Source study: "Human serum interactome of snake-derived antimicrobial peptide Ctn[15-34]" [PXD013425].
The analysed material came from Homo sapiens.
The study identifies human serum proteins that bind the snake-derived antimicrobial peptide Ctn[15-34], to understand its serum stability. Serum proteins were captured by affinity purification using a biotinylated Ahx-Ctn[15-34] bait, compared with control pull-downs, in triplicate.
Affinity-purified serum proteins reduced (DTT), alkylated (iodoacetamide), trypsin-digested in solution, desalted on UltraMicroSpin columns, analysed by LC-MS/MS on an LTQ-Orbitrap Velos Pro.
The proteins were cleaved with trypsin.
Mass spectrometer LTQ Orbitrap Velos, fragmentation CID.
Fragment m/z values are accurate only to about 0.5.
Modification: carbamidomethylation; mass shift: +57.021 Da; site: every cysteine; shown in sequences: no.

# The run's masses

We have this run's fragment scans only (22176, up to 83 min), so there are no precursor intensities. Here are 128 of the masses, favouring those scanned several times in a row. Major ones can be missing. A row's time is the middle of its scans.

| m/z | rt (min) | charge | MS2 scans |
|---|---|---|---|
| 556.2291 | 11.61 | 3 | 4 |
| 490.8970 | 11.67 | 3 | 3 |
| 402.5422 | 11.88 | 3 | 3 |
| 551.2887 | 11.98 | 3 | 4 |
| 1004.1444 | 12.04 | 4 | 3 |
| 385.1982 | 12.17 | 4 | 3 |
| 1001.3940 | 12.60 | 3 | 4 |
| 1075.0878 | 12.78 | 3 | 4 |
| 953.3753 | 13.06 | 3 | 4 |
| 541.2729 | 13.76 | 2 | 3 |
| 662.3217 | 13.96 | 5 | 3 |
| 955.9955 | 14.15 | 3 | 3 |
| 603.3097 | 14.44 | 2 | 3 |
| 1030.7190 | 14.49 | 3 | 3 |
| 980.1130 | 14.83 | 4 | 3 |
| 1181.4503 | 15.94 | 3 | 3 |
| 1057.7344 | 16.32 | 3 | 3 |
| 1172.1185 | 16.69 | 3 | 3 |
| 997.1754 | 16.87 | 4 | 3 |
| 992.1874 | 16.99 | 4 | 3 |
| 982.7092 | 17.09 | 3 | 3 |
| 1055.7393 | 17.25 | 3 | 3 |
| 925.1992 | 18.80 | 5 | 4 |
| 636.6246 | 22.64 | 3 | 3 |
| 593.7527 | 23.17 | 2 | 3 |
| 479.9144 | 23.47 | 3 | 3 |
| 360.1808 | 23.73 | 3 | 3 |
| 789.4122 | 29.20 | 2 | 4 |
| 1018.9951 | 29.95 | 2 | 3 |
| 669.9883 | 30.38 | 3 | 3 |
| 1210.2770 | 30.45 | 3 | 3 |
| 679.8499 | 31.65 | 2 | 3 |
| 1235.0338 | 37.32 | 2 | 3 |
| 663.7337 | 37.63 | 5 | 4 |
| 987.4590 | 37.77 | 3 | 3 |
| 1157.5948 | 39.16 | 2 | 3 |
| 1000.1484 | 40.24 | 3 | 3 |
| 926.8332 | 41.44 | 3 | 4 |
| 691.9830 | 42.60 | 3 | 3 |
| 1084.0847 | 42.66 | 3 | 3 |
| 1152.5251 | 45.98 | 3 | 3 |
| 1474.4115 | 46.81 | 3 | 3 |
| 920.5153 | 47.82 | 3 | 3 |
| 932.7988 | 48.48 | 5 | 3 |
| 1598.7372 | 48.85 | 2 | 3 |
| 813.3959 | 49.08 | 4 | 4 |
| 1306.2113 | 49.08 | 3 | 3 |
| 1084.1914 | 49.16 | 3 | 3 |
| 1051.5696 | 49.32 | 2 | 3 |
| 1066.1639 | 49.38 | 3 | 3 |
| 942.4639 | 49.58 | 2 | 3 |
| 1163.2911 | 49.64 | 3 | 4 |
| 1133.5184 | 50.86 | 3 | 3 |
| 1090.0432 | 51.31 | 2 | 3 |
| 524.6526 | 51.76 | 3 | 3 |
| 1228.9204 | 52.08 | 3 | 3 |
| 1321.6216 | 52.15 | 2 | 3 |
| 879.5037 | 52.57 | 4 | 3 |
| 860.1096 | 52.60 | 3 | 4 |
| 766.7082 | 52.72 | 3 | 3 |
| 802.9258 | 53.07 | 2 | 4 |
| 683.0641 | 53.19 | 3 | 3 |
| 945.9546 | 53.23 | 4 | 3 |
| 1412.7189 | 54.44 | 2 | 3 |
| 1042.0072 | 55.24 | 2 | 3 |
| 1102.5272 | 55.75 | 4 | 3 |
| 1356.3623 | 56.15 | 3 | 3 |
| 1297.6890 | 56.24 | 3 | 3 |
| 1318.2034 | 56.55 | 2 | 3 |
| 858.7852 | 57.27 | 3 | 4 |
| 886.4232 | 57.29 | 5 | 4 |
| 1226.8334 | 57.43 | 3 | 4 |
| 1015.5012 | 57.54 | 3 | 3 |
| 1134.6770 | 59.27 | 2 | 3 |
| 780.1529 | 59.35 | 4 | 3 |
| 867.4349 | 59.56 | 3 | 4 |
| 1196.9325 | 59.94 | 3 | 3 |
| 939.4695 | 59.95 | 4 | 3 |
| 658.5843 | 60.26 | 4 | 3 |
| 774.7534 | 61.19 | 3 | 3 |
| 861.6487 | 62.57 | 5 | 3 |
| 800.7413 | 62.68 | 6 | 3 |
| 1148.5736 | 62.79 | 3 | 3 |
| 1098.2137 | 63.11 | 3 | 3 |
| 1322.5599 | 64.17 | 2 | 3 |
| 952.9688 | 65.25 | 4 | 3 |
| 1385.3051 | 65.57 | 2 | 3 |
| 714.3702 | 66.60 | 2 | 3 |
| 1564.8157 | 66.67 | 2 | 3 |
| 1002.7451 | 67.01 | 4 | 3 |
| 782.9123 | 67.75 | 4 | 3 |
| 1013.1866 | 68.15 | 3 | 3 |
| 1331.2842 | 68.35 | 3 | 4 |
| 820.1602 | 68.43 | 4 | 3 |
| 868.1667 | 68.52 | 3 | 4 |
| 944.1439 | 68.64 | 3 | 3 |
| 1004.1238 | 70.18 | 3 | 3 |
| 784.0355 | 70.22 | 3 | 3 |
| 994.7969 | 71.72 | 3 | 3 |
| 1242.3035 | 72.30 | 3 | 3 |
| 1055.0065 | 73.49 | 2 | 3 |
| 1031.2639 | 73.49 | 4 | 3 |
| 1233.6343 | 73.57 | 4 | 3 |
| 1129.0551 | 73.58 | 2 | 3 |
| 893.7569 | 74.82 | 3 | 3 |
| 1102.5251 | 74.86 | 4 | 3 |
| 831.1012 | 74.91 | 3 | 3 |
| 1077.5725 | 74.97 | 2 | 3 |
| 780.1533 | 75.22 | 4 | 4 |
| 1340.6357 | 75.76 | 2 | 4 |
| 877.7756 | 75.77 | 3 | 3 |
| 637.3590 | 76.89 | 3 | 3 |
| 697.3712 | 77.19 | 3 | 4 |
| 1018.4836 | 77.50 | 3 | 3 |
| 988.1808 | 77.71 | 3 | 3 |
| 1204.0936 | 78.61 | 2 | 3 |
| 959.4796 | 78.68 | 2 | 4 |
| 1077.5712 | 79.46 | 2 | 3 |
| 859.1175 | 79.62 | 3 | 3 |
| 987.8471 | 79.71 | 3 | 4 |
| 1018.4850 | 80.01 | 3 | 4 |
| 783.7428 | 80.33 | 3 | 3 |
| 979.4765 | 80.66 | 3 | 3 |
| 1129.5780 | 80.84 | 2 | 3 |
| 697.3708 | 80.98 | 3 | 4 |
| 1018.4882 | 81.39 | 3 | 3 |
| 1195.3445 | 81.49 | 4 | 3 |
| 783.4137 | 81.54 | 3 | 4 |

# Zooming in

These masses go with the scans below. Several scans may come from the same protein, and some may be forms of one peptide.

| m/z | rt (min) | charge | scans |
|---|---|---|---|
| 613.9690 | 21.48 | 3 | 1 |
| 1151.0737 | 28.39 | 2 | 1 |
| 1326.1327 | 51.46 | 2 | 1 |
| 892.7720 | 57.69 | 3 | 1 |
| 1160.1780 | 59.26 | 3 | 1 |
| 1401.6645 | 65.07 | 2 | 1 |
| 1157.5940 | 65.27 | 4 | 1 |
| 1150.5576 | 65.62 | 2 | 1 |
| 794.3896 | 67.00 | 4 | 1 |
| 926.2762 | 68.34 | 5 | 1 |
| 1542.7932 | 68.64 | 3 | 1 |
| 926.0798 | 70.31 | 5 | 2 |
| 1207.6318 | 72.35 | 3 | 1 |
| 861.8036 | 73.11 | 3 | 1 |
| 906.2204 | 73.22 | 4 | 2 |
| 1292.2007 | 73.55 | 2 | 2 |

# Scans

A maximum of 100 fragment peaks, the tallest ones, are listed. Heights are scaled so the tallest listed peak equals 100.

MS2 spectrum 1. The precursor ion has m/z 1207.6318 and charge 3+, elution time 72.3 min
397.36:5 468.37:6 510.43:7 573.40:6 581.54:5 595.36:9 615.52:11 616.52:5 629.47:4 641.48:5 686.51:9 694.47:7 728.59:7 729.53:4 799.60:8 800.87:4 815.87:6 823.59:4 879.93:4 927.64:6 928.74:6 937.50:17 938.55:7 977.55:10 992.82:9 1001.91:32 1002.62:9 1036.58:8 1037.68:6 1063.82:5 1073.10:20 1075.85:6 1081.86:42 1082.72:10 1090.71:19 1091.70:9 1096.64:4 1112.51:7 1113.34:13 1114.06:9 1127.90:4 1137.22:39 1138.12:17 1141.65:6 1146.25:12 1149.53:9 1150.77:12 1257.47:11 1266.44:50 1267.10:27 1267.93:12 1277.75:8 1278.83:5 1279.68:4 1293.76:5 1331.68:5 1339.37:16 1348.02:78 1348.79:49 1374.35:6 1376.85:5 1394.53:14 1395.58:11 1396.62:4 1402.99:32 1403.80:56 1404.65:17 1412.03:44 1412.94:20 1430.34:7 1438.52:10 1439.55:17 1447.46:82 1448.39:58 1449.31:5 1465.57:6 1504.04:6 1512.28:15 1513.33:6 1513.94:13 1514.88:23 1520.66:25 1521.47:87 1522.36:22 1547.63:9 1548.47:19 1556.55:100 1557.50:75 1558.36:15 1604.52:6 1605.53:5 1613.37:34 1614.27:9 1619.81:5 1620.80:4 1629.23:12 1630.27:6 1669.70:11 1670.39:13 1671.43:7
Shortlist: {"ALVLIAFAQYLQQCPFEDHVKLVNEVTEFAK": "high"}
Source protein: Albumin (ALB, P02768)
Peaks accounted for:
ion	m/z
y26^2+	1556.55
y24^2+	1447.46
y22^2+	1348.02
y21^2+	1266.44
y23^2+	1412.03
y18^2+	1081.86
y17^2+	1001.91
y25^2+	1520.66
b10	1090.71
y8	937.50
y28^3+	1113.34
y13 or b26^2+	1513.94
b28^2+	1629.23
y28^2+	1669.70
y10	1149.53
b10 M+1	1091.70
b19-H2O^2+	1114.06
y5	595.36
y11	1277.75
y9	1036.58
b8	799.60
b7	728.59
y8 M+1	938.55
b5	510.43
y6	694.47
b9	927.64
y9 M+1	1037.68
y11 M+1	1278.83
b6	581.54
b12	1331.68
b4	397.36
b14	1619.81
y12	1376.85
y7	823.59
b7 M+1	729.53
b14 M+1	1620.80

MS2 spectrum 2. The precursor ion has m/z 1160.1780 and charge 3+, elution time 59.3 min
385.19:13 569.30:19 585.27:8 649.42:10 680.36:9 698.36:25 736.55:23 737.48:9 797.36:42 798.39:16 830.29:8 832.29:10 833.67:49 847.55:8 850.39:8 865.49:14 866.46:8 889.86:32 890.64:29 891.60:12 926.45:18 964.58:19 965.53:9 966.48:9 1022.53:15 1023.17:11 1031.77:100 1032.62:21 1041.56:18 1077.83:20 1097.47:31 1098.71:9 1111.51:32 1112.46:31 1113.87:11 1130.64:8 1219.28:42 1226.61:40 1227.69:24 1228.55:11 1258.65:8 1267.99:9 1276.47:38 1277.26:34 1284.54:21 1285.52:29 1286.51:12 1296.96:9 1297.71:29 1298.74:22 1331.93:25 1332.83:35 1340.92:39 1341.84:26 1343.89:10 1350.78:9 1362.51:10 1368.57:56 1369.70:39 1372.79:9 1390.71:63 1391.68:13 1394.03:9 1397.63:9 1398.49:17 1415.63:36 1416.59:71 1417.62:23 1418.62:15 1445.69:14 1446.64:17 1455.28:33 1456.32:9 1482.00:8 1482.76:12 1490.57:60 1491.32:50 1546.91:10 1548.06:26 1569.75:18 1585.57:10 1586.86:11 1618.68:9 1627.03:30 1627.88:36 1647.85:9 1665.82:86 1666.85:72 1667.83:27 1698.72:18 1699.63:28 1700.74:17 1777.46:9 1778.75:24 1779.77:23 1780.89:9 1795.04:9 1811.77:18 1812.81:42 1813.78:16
Shortlist: unassigned

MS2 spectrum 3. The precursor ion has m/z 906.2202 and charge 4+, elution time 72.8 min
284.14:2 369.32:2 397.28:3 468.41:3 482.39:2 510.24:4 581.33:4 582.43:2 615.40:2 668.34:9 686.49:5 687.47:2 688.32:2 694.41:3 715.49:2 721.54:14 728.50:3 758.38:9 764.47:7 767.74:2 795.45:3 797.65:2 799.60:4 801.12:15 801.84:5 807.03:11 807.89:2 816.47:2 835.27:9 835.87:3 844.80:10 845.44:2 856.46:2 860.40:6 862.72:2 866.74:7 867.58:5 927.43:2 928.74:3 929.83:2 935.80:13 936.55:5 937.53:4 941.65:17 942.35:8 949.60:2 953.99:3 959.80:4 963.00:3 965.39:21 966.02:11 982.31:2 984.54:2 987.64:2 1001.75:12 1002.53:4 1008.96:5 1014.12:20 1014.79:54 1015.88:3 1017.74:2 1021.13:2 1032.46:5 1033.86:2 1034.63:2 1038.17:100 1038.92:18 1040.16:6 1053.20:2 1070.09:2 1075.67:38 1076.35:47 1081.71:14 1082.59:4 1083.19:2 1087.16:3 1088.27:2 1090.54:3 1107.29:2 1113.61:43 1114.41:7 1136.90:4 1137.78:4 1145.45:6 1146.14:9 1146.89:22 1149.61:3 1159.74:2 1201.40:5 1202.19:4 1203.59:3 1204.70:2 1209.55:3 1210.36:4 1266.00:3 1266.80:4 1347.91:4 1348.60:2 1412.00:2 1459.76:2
Shortlist: {"ALVLIAFAQYLQQCPFEDHVKLVNEVTEFAK isolated at M+1": "low", "ALVLIAFAQYLQQ[Deamidated]CPFEDHVKLVNEVTEFAK": "very low", "ALVLIAFAQYLQ[Deamidated]QCPFEDHVKLVNEVTEFAK": "very low", "ALVLIAFAQ[Deamidated]YLQQCPFEDHVKLVNEVTEFAK": "very low"}
Source protein: Albumin (ALB, P02768), if the peptide is right
Fragments explained for the first candidate:
ion	m/z
y26^3+	1038.17
y28^3+	1113.61
y27^3+	1075.67
y24^3+	965.39
y25^3+	1014.12
y23^3+	941.65
y20-H2O^3+ or y20-NH3^3+	801.12
y18^3+	721.54
y18^2+	1081.71
y23-H2O^3+ or y23-NH3^3+	935.80
y17^2+	1001.75
y20^3+	807.03
y21^3+	844.80
y17^3+	668.34
y19-H2O^3+ or y19-NH3^3+	758.38
b5	510.24
y22^2+	1347.91
b8	799.60
b6	581.33
y20^2+	1209.55
b7	728.50
b4	397.28
b11	1203.59
b10	1090.54
y10	1149.61
y6	694.41
b11 M+1	1204.70
b9	927.43

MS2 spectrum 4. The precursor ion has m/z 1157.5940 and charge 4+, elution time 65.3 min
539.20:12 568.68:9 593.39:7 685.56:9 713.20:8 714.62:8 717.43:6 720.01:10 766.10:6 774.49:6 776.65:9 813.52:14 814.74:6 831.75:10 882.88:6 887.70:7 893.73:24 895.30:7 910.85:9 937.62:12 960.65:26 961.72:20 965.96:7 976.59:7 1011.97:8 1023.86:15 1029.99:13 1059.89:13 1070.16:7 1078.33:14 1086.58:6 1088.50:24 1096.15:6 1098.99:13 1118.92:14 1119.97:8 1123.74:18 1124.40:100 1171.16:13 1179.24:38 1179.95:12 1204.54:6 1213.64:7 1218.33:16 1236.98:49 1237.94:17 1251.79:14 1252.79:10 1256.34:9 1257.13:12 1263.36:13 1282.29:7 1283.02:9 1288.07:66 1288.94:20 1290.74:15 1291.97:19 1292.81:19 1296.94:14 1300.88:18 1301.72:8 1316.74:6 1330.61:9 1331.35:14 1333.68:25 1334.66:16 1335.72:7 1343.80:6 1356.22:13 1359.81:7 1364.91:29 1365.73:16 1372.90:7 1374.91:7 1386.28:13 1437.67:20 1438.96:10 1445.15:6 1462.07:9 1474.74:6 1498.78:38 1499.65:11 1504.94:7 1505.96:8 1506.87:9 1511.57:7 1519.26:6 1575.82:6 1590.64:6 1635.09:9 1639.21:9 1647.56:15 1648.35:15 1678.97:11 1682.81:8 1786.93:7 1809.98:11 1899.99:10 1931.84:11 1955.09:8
Shortlist: {"VFDEFKPLVEEPQN[Deamidated]LIKQN[Deamidated]CELFEQLGEYKFQNALLVR": "very low", "VFDEFKPLVEEPQNLIKQN[Deamidated]CELFEQLGEYKFQNALLVR isolated at M+1": "very low", "VFDEFKPLVEEPQ[Deamidated]NLIKQN[Deamidated]CELFEQLGEYKFQNALLVR": "very low"}
Source protein: Albumin (ALB, P02768), if the peptide is right
Fragments explained for the first candidate:
ion	m/z
y32^3+	1288.07
y20^2+	1236.98
y19^2+	1179.24
y22^2+	1364.91
y8	960.65
b11	1333.68
y9	1088.50
y12	1437.67
y21^2+	1300.88
b11 M+1	1334.66
y7	813.52
y10	1251.79
y27^3+ or y18^2+	1098.99
y32^2+	1931.84
y14	1678.97
y10 M+1	1252.79
b16	1899.99
y6	685.56
y16	1955.09
b8	976.59
b15	1786.93
b11-NH3	1316.74
b10	1204.54

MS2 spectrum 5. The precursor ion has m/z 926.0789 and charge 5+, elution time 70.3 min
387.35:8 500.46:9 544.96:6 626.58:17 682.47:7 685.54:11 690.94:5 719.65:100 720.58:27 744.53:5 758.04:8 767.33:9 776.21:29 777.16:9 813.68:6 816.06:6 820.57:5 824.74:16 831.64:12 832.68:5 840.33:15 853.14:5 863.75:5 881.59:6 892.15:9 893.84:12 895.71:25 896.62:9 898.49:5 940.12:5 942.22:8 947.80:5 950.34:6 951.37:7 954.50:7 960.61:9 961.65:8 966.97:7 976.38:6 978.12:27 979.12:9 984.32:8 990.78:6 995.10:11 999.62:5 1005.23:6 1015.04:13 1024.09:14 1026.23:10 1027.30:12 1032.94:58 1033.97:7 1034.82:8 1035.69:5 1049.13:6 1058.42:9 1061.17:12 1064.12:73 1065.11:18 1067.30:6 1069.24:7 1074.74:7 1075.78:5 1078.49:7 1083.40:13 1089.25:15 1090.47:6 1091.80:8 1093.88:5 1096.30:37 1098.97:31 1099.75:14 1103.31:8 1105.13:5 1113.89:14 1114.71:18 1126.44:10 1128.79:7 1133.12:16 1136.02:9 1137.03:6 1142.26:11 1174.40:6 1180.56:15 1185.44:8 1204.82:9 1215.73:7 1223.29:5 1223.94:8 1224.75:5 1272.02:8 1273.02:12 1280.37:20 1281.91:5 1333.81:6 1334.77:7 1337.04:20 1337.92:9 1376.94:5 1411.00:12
Shortlist: {"VFDEFKPLVEEPQN[Deamidated]LIKQNCELFEQLGEYKFQNALLVR": "low", "VFDEFKPLVEEPQ[Deamidated]NLIKQNCELFEQLGEYKFQNALLVR": "very low", "VFDEFKPLVEEPQNLIKQ[Deamidated]NCELFEQLGEYKFQNALLVR": "very low", "VFDEFKPLVEEPQNLIKQN[Deamidated]CELFEQLGEYKFQNALLVR": "very low"}
The peaks do not settle the modification site.
Source protein: Albumin (ALB, P02768)
Fragments explained for the first candidate:
ion	m/z
y12^2+	719.65
b26^3+	1064.12
y27^3+ or y18^2+	1098.97
y13^2+	776.21
b22^2+	1337.04
b21^2+	1280.37
y10^2+	626.58
y20^3+	824.74
b29^3+	1180.56
y6	685.54
y8	960.61
b10	1204.82
y4	500.46
y17^2+	1034.82
y3	387.35
b20^2+	1215.73
b11	1333.81
y7	813.68
b8	976.38

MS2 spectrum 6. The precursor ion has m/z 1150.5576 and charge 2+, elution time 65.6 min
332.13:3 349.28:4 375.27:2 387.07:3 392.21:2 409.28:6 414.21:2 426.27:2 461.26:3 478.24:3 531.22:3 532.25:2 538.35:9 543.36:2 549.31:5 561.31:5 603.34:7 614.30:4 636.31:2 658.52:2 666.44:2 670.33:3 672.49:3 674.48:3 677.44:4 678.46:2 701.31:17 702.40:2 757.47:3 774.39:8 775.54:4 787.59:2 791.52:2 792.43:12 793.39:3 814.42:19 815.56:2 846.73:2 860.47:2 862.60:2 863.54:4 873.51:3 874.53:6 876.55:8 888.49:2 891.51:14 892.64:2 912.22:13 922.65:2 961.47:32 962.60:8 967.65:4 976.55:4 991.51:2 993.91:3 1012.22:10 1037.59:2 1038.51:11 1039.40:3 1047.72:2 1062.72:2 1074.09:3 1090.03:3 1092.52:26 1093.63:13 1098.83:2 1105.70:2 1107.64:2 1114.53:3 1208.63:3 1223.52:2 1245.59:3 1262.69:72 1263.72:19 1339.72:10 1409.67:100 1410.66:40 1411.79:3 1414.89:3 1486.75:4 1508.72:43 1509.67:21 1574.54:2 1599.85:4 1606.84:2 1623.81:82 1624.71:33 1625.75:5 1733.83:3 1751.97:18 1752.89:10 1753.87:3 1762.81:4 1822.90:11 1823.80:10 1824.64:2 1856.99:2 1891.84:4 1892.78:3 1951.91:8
Shortlist: {"NYAEAKDVFLGMFLYEYAR": "high"}
Source protein: Albumin (ALB, P02768)
Peaks accounted for:
ion	m/z
y11	1409.67
y13	1623.81
y10	1262.69
y12	1508.72
y11 M+1	1410.66
y13 M+1	1624.71
y7	961.47
y8	1092.52
y12 M+1	1509.67
y10 M+1	1263.72
y6	814.42
y14	1751.97
y5	701.31
b8	891.51
y15^2+	912.22
y8 M+1	1093.63
b7	792.43
b9	1038.51
y15	1822.90
y15 M+1	1823.80
y14 M+1	1752.89
b12	1339.72
y17^2+	1012.22
y4	538.35
y16	1951.91
y14^2+	876.55
b7-H2O	774.39
y7 M+1	962.60
y3	409.28
b8-NH3	874.53
b5	549.31
b7-H2O M+1	775.54
b16	1891.84
b6	677.44
b13	1486.75
b15	1762.81
b14	1599.85
y16^2+	976.55
b3	349.28
b11	1208.63
b4	478.24
b4-NH3	461.26
b8-H2O	873.51
b7 M+1	793.39
y10-NH3	1245.59
b9 M+1	1039.40
y14-H2O	1733.83
b16 M+1	1892.78
b3-NH3	332.13
b5-H2O	531.22
y6 M+1	815.56
y13-NH3	1606.84
b6 M+1	678.46
b8 M+1	892.64
y5 M+1	702.40
y3-NH3	392.21

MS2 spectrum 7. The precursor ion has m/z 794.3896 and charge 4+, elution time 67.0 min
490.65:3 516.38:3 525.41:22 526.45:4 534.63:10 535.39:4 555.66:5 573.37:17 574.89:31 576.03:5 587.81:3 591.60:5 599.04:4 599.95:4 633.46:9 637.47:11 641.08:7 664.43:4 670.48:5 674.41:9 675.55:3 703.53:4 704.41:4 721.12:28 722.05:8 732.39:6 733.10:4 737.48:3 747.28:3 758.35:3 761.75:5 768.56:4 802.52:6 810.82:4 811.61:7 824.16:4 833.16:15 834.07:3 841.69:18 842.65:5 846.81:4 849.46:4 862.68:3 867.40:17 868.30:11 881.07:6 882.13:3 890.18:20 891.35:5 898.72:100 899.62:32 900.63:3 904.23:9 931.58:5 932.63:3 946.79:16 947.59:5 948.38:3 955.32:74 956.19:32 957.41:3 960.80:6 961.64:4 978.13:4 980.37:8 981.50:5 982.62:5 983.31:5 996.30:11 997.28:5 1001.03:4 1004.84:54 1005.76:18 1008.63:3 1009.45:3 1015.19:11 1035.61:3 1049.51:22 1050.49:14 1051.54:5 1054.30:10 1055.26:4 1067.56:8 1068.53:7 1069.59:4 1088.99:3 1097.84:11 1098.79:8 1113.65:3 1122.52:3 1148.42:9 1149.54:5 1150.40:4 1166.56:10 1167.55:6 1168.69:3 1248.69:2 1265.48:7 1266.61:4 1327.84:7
Shortlist: {"MPCAEDYLSVVLN[Deamidated]QLCVLHEKTPVSDR": "medium", "MPCAEDYLSVVLNQ[Deamidated]LCVLHEKTPVSDR": "very low"}
The peaks do not settle the modification site.
Source protein: Albumin (ALB, P02768)
Fragments explained for the first candidate:
ion	m/z
y15^2+	898.72
y16^2+	955.32
y17^2+	1004.84
y12^2+	721.12
b9-H2O	1049.51
y15-H2O^2+	890.18
y14^2+	841.69
b7	867.40
y5	573.37
y16-H2O^2+	946.79
b9-H2O M+1	1050.49
b7 M+1	868.30
y16^3+	637.47
y17-H2O^2+	996.30
b18^2+	1054.30
b10	1166.56
y6	674.41
b10-H2O	1148.42
b11^2+	633.46
b9	1067.56
b8	980.37
b10 M+1	1167.55
y8	931.58
b8 M+1	981.50
b10-H2O M+1	1149.54
y6 M+1	675.55
y8 M+1	932.63

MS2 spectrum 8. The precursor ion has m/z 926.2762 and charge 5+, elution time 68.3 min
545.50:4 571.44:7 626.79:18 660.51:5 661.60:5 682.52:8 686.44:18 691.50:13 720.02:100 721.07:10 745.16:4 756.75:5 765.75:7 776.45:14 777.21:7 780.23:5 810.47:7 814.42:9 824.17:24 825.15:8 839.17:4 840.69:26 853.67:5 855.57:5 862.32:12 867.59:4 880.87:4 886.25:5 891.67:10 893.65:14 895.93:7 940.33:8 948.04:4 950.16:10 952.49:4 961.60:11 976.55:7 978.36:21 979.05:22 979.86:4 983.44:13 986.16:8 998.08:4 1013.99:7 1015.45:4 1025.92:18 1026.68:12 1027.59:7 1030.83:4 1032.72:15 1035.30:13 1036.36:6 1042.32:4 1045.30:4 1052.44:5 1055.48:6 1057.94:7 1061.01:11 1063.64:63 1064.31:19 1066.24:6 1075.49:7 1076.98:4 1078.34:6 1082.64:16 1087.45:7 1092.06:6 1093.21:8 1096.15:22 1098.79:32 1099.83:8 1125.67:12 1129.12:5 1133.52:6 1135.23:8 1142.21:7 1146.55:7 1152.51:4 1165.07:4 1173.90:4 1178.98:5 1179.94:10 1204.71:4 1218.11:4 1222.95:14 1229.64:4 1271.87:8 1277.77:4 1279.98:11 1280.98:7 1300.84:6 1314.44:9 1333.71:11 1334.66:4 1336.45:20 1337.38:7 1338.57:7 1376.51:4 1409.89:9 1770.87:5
Shortlist: {"VFDEFKPLVEEPQNLIKQNCELFEQ[Deamidated]LGEYKFQN[Deamidated]ALLVR": "very low", "VFDEFKPLVEEPQNLIKQNCELFEQLGEYKFQN[Deamidated]ALLVR isolated at M+1": "very low", "VFDEFKPLVEEPQNLIKQN[Deamidated]CELFEQLGEYKFQN[Deamidated]ALLVR": "very low", "VFDEFKPLVEEPQNLIKQ[Deamidated]NCELFEQLGEYKFQN[Deamidated]ALLVR": "very low"}
Source protein: Albumin (ALB, P02768)
Fragments explained for the first candidate:
ion	m/z
y12^2+	720.02
y27^3+	1098.79
y16^2+	979.05
b22^2+	1336.45
y10^2+	626.79
y6	686.44
b15^2+	893.65
y13^2+	776.45
b30^3+	1222.95
y11^2+	691.50
b24^3+	983.44
b11	1333.71
b21^2+	1279.98
y8	961.60
y19^2+	1179.94
b16^2+	950.16
y7	814.42
b23^2+	1409.89
y24^3+	986.16
b19^2+	1135.23
y5	571.44
b9	1075.49
b8	976.55
b10	1204.71
b11 M+1	1334.66

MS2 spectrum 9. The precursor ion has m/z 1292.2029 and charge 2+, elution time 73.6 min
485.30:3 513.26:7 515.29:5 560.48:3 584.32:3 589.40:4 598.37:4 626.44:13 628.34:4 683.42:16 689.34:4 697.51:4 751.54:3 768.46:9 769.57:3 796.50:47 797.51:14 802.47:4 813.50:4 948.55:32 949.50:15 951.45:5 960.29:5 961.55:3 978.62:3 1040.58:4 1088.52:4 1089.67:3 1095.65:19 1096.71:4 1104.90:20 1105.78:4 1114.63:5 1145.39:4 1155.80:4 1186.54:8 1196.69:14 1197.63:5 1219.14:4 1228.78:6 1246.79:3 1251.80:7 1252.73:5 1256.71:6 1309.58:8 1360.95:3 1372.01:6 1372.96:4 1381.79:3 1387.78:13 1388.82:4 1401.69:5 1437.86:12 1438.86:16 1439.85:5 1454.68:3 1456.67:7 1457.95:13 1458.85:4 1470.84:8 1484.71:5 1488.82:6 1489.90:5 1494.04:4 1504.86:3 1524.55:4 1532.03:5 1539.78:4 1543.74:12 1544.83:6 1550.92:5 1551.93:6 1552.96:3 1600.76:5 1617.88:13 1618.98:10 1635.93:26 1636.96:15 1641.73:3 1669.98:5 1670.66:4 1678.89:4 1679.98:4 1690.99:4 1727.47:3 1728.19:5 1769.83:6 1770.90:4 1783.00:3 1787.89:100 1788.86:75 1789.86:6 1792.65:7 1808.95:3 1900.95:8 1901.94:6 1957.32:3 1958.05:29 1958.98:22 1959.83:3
Shortlist: {"LVYHLGLPFSFLTFPYVEEAIK": "high"}
Source protein: Selenoprotein P (SELENOP, P49908)
Peaks accounted for:
ion	m/z
y15	1787.89
y15 M+1	1788.86
b7	796.50
y8	948.55
y17	1958.05
b14	1635.93
y17 M+1	1958.98
y19^2+	1104.90
y9	1095.65
y12-H2O	1438.86
b6	683.42
y8 M+1	949.50
b14 M+1	1636.96
b7 M+1	797.51
y10	1196.69
b12	1387.78
b5	626.44
b14-H2O	1617.88
y13	1543.74
b14-H2O M+1	1618.98
a7	768.46
y16	1900.95
y11	1309.58
b13-H2O	1470.84
b4	513.26
b13	1488.82
b11-H2O	1256.71
y13 M+1	1544.83
y16 M+1	1901.94
b13 M+1	1489.90
y10 M+1	1197.63
b9	1040.58
b12 M+1	1388.82
y9 M+1	1096.71
y5	589.40
a5	598.37
y14	1690.99
a4	485.30

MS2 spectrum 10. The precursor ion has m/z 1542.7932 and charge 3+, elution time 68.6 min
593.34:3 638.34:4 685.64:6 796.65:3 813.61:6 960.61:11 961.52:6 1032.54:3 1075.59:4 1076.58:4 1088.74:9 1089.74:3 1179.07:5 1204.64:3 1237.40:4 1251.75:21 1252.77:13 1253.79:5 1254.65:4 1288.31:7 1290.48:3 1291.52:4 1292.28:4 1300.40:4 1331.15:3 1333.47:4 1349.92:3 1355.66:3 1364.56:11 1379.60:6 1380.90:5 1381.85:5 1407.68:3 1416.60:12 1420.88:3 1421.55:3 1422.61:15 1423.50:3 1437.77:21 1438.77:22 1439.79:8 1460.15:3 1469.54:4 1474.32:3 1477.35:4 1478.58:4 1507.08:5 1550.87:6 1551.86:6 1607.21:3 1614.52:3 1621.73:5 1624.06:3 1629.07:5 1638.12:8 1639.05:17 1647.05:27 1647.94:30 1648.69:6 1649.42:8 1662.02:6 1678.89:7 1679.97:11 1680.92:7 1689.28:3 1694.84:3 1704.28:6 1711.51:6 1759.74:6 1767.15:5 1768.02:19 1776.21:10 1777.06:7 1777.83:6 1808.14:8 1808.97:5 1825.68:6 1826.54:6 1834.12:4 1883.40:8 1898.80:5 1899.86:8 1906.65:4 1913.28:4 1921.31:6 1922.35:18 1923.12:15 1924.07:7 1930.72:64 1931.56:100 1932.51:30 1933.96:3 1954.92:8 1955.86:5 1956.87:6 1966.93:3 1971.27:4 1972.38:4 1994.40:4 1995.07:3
Shortlist: {"VFDEFKPLVEEPQNLIKQNCELFEQLGEYKFQNALLVR isolated at M+1": "very low", "VFDEFKPLVEEPQN[Deamidated]LIKQNCELFEQLGEYKFQNALLVR": "very low", "VFDEFKPLVEEPQNLIKQN[Deamidated]CELFEQLGEYKFQNALLVR": "very low", "VFDEFKPLVEEPQ[Deamidated]NLIKQNCELFEQLGEYKFQNALLVR": "very low"}
Source protein: Albumin (ALB, P02768), if the peptide is right
Fragments explained for the first candidate:
ion	m/z
y32^2+	1930.72
y27^2+	1647.05
y12 M+1	1438.77
y10	1251.75
y12	1437.77
b15-H2O	1768.02
y10 M+1	1252.77
y8	960.61
y22^2+	1364.56
y29^2+	1776.21
y9	1088.74
y15	1808.14
y27-H2O^2+	1638.12
y8 M+1	961.52
y30^2+	1825.68
y28^2+	1711.51
y7	813.61
y13	1550.87
y13 M+1	1551.86
y11	1380.90
y15 M+1	1808.97
y11 M+1	1381.85
b5	638.34
y24^2+	1477.35
b9	1075.59
y21^2+	1300.40
y9 M+1	1089.74
b10	1204.64
b24^2+	1474.32

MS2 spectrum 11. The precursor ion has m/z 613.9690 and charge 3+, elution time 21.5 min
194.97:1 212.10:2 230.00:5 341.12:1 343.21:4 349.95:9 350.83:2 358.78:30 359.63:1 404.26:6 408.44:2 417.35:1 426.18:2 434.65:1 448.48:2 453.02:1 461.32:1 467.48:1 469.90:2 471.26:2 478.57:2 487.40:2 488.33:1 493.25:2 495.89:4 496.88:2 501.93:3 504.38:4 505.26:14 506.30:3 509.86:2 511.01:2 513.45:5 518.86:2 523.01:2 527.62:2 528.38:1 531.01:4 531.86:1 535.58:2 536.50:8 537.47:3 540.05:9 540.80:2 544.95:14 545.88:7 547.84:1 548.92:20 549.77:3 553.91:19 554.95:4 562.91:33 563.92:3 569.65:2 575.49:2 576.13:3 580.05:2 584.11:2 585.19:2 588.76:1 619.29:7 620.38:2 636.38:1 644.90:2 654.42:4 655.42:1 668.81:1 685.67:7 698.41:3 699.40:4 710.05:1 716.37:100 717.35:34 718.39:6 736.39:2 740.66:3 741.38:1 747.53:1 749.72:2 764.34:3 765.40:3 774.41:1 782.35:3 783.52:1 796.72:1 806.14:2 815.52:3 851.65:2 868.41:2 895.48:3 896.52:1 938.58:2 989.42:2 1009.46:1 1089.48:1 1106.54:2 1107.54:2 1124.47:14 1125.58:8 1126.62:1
Shortlist: {"DNLQHKDSSVPNTGTAR": "high"}
Source protein: Complement C5 (C5, P01031)
Peaks accounted for:
ion	m/z
y7	716.37
y7 M+1	717.35
b10^2+	562.91
y7^2+	358.78
b10-H2O^2+	553.91
b10	1124.47
y5	505.26
b10 M+1	1125.58
y6	619.29
y4	404.26
b2	230.00
b9^2+	513.45
b3	343.21
y7-NH3	699.40
y5 M+1	506.30
y7-H2O	698.41
y8	815.52
y8^2+	408.44
b2-H2O	212.10
b8^2+	469.90
b10-H2O	1106.54
y6 M+1	620.38
b10-H2O M+1	1107.54

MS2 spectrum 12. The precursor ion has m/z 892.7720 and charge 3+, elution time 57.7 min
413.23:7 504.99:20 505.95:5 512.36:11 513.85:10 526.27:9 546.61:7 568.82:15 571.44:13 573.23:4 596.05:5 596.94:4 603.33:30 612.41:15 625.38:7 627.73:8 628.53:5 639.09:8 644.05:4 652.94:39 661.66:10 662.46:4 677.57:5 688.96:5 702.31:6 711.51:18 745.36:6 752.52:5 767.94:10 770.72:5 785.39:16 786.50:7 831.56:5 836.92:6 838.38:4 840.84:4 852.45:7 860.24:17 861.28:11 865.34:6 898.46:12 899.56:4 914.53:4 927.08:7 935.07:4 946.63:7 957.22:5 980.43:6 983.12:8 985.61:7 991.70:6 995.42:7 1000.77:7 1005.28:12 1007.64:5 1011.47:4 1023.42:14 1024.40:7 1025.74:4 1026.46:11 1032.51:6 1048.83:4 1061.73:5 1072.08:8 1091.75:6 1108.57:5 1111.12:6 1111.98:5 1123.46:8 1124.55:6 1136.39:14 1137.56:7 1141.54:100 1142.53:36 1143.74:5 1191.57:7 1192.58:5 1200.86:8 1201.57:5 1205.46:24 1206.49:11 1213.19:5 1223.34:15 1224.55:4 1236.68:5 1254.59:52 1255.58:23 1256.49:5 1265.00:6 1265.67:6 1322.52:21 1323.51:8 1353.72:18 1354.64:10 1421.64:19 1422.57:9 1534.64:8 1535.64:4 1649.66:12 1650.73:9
Shortlist: {"RMPCAEDYLSVVLN[Deamidated]QLCVLHEK isolated at M+1": "fairly high"}
Source protein: Albumin (ALB, P02768)
Peaks accounted for:
ion	m/z
y9	1141.54
y10	1254.59
b11-H2O^2+	652.94
y9 M+1	1142.53
b10-H2O^2+	603.33
b10-H2O	1205.46
y10 M+1	1255.58
b11	1322.52
b12	1421.64
y11	1353.72
b12^2+	711.51
b7	860.24
y6	785.39
b10^2+	612.41
b9^2+	568.82
b10	1223.34
b8	1023.42
b9	1136.39
y9^2+	571.44
y7	898.46
b14	1649.66
b8-H2O	1005.28
b8^2+	512.36
b7 M+1	861.28
y8	1026.46
b13^2+	767.94
y11 M+1	1354.64
b11^2+	661.66
b14 M+1	1650.73
y4	526.27
b12 M+1	1422.57
b13	1534.64
b11 M+1	1323.51
b9 M+1	1137.56
y3	413.23
y5	625.38
y6 M+1	786.50
b8 M+1	1024.40
b6	745.36
y10-H2O	1236.68
y7 M+1	899.56
b13 M+1	1535.64

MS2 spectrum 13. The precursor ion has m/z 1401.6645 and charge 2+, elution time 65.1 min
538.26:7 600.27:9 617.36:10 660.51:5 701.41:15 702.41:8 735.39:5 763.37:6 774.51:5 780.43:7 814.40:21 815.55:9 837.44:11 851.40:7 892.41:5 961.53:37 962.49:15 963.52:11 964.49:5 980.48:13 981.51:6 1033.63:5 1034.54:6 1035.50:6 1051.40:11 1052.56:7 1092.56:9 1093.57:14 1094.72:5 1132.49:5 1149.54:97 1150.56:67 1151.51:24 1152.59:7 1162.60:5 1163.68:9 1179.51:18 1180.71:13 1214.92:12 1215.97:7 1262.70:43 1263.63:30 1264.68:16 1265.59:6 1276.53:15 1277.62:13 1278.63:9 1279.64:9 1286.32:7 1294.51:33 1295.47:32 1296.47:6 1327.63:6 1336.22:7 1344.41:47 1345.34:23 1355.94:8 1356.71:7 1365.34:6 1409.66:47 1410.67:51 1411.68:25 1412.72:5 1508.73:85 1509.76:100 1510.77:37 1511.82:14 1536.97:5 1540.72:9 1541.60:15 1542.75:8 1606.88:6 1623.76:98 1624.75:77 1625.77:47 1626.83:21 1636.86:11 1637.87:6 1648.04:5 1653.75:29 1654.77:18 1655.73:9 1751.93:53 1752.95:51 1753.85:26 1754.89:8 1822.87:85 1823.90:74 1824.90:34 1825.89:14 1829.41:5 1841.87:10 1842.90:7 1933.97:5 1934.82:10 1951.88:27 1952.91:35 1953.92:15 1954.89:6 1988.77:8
Relative to scan 6, this peptide measures about 502.21 Da heavier. The peaks in common include that scan's y8, y10, y11, y12, y13, y14, y15 and y16. Shifted by that mass: that scan's b3 to 851.40 (b7 here), b4 to 980.48 (b8 here), b5 to 1051.40 (b9 here), b6 to 1179.51 (b10 here), b7 to 1294.51 (b11 here).
Shortlist: {"DVCKNYAEAKDVFLGMFLYEYAR": "high"}
Source protein: Albumin (ALB, P02768)
Peaks accounted for:
ion	m/z
y12 M+1	1509.76
y13	1623.76
y9	1149.54
y15	1822.87
y12	1508.73
y13 M+1	1624.75
y15 M+1	1823.90
y9 M+1	1150.56
y14	1751.93
y11 M+1	1410.67
y14 M+1	1752.95
y22^2+	1344.41
y11	1409.66
y10	1262.70
y7	961.53
y16 M+1	1952.91
b11	1294.51
b11 M+1	1295.47
y10 M+1	1263.63
b14	1653.75
y16	1951.88
y6	814.40
b10	1179.51
b14 M+1	1654.77
b11-H2O	1276.53
y5	701.41
y7 M+1	962.49
y18^2+	1093.57
b8	980.48
b11-H2O M+1	1277.62
y20^2+	1214.92
b9	1051.40
b5	617.36
y16-NH3	1934.82
b16	1841.87
b13	1540.72
b5-NH3	600.27
y8	1092.56
y6 M+1	815.55
y5 M+1	702.41
b17	1988.77
b9 M+1	1052.56
b6	780.43
b16 M+1	1842.90
y4	538.26
b7	851.40
b6-NH3	763.37
b9-NH3	1034.54
b8 M+1	981.51
b10-NH3	1162.60
y16-H2O	1933.97
y9-NH3	1132.49

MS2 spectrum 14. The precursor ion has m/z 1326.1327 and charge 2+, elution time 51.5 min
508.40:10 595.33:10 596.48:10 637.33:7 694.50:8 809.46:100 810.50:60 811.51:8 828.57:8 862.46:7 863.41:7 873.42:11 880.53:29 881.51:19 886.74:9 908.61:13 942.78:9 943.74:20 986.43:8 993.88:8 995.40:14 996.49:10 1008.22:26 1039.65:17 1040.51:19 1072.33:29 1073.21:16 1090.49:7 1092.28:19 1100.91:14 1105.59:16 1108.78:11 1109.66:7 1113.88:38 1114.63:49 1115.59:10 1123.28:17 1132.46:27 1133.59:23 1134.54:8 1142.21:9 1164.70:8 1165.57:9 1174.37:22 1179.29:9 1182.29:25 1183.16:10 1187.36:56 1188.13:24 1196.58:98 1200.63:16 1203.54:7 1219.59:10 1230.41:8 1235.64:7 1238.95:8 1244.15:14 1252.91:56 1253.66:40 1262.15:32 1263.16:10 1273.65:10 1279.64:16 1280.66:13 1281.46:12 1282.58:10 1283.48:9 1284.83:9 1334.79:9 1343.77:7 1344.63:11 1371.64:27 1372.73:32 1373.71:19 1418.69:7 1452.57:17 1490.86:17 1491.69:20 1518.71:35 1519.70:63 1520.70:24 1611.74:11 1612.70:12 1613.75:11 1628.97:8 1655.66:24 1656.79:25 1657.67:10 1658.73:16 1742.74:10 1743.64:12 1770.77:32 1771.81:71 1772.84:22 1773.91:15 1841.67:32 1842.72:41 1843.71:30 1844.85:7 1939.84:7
Shortlist: unknown

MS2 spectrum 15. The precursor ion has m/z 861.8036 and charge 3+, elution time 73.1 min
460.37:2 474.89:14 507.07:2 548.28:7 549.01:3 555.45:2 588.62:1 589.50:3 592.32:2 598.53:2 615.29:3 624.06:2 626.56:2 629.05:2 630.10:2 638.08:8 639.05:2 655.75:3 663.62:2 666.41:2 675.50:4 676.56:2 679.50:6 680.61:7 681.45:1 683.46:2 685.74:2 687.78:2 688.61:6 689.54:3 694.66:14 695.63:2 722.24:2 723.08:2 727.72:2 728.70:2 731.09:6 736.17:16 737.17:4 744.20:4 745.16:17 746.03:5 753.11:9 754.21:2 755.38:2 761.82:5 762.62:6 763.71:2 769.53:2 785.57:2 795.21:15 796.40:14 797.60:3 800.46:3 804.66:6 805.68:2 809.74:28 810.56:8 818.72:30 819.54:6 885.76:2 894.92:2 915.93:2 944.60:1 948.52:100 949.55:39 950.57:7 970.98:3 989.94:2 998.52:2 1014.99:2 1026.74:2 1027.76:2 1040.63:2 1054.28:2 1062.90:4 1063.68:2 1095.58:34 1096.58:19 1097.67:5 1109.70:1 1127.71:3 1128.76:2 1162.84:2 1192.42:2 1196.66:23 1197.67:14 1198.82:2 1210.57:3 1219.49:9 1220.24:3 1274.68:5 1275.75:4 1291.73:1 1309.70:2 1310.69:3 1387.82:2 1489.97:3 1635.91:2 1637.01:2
The same neutral mass as scan 9, in a different charge state and at about the same time. The peaks in common include scan 9's b6, b12, b14, y8, y9, y10 and y11.
Shortlist: {"LVYHLGLPFSFLTFPYVEEAIK": "high"}
Source protein: Selenoprotein P (SELENOP, P49908)
Peaks accounted for:
ion	m/z
y8	948.52
y8 M+1	949.55
y9	1095.58
b14^2+	818.72
b14-H2O^2+	809.74
y10	1196.66
y9 M+1	1096.58
b13^2+	745.16
b13-H2O^2+	736.17
y10 M+1	1197.67
y8^2+	474.89
b12^2+	694.66
b21^2+	1219.49
b11^2+	638.08
y9^2+	548.28
b11	1274.68
b11 M+1	1275.75
b10	1127.71
b12	1387.82
y11	1309.70
b20^2+	1162.84
b6	683.46
y4	460.37
b10 M+1	1128.76
b14	1635.91
b14 M+1	1637.01

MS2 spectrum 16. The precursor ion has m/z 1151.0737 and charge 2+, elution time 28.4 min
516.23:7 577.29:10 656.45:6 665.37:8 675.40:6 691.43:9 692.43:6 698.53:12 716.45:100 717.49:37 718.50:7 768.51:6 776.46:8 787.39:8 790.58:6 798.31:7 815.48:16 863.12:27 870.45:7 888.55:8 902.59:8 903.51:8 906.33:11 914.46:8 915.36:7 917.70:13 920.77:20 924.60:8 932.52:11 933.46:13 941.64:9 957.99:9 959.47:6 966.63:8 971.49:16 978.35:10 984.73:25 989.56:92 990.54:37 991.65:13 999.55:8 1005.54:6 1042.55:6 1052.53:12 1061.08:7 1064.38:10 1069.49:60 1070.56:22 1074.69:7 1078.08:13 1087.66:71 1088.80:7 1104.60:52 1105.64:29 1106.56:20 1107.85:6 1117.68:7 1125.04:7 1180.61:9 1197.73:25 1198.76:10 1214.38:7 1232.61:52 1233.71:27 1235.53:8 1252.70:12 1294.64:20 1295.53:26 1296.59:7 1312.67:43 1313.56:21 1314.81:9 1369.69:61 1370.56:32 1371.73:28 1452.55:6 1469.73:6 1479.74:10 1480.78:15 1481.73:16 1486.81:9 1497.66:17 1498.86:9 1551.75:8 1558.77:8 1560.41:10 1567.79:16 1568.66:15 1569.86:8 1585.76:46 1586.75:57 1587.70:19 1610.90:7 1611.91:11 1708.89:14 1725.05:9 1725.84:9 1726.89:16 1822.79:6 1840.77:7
Against scan 11, this peptide measures about 461.25 Da heavier. The peaks in common include scan 11's y7 and y8. Moved by the same mass: scan 11's b2 to 691.43 (b5 here), b10 to 1585.76 (b13 here).
Shortlist: {"FWKDNLQHKDSSVPNTGTAR": "high"}
Source protein: Complement C5 (C5, P01031)
Peaks accounted for:
ion	m/z
y7	716.45
y10	989.56
y13	1369.69
b8	1069.49
b13 M+1	1586.75
y11	1104.60
y12	1232.61
b13	1585.76
b10	1312.67
y7 M+1	717.49
y10 M+1	990.54
y13 M+1	1370.56
y11 M+1	1105.64
y12 M+1	1233.71
y16^2+	863.12
y18^2+	984.73
b9	1197.73
b8 M+1	1070.56
b10 M+1	1313.56
b10-H2O	1294.64
y14	1497.66
y8	815.48
b13-H2O	1567.79
y10-H2O	971.49
y14-NH3 M+1	1481.73
b13-H2O M+1	1568.66
y14-NH3	1480.78
b8-NH3	1052.53
b7	932.52
y14-H2O	1479.74
b4	577.29
b9 M+1	1198.76
b5	691.43
b12	1486.81
b9-NH3	1180.61
b7-H2O	914.46
a6	776.46
b6-NH3	787.39
y9	902.59
y15	1610.90
b12-NH3	1469.73

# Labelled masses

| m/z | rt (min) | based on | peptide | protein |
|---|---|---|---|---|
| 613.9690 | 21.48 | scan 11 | DNLQHKDSSVPNTGTAR | C5 |
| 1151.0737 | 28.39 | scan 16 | FWKDNLQHKDSSVPNTGTAR | C5 |
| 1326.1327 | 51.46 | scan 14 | no label | - |
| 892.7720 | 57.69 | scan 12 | RMPCAEDYLSVVLN[Deamidated]QLCVLHEK isolated at M+1 | ALB |
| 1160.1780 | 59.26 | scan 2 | no label | - |
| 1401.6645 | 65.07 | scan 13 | DVCKNYAEAKDVFLGMFLYEYAR | ALB |
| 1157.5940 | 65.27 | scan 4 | VFDEFKPLVEEPQN[Deamidated]LIKQN[Deamidated]CELFEQLGEYKFQNALLVR (only a guess) | ALB, if the peptide is right |
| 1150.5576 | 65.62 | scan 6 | NYAEAKDVFLGMFLYEYAR | ALB |
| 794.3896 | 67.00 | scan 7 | MPCAEDYLSVVLN[Deamidated]QLCVLHEKTPVSDR (site uncertain) | ALB |
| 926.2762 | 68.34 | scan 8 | VFDEFKPLVEEPQNLIKQNCELFEQ[Deamidated]LGEYKFQN[Deamidated]ALLVR (modification uncertain) | ALB |
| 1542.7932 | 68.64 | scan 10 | VFDEFKPLVEEPQNLIKQNCELFEQLGEYKFQNALLVR isolated at M+1 (only a guess) | ALB, if the peptide is right |
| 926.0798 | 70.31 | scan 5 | VFDEFKPLVEEPQN[Deamidated]LIKQNCELFEQLGEYKFQNALLVR (site uncertain) | ALB |
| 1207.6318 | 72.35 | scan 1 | ALVLIAFAQYLQQCPFEDHVKLVNEVTEFAK | ALB |
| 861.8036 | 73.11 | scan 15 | LVYHLGLPFSFLTFPYVEEAIK | SELENOP |
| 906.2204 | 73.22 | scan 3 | ALVLIAFAQYLQQCPFEDHVKLVNEVTEFAK isolated at M+1 (uncertain) | ALB, if the peptide is right |
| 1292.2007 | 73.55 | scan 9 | LVYHLGLPFSFLTFPYVEEAIK | SELENOP |

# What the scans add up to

- Scans 1, 5, 6, 7, 8, 12 and 13: 6 peptides of Albumin (ALB, P02768). These scans cover residues 45-75, 338-360, 397-434 and 469-496 of its 609 residues. Scans 3, 4 and 10 may belong here too.
- Scans 11 and 16: 2 peptides of Complement C5 (C5, P01031). These scans cover residues 1227-1246 of its 1676 residues.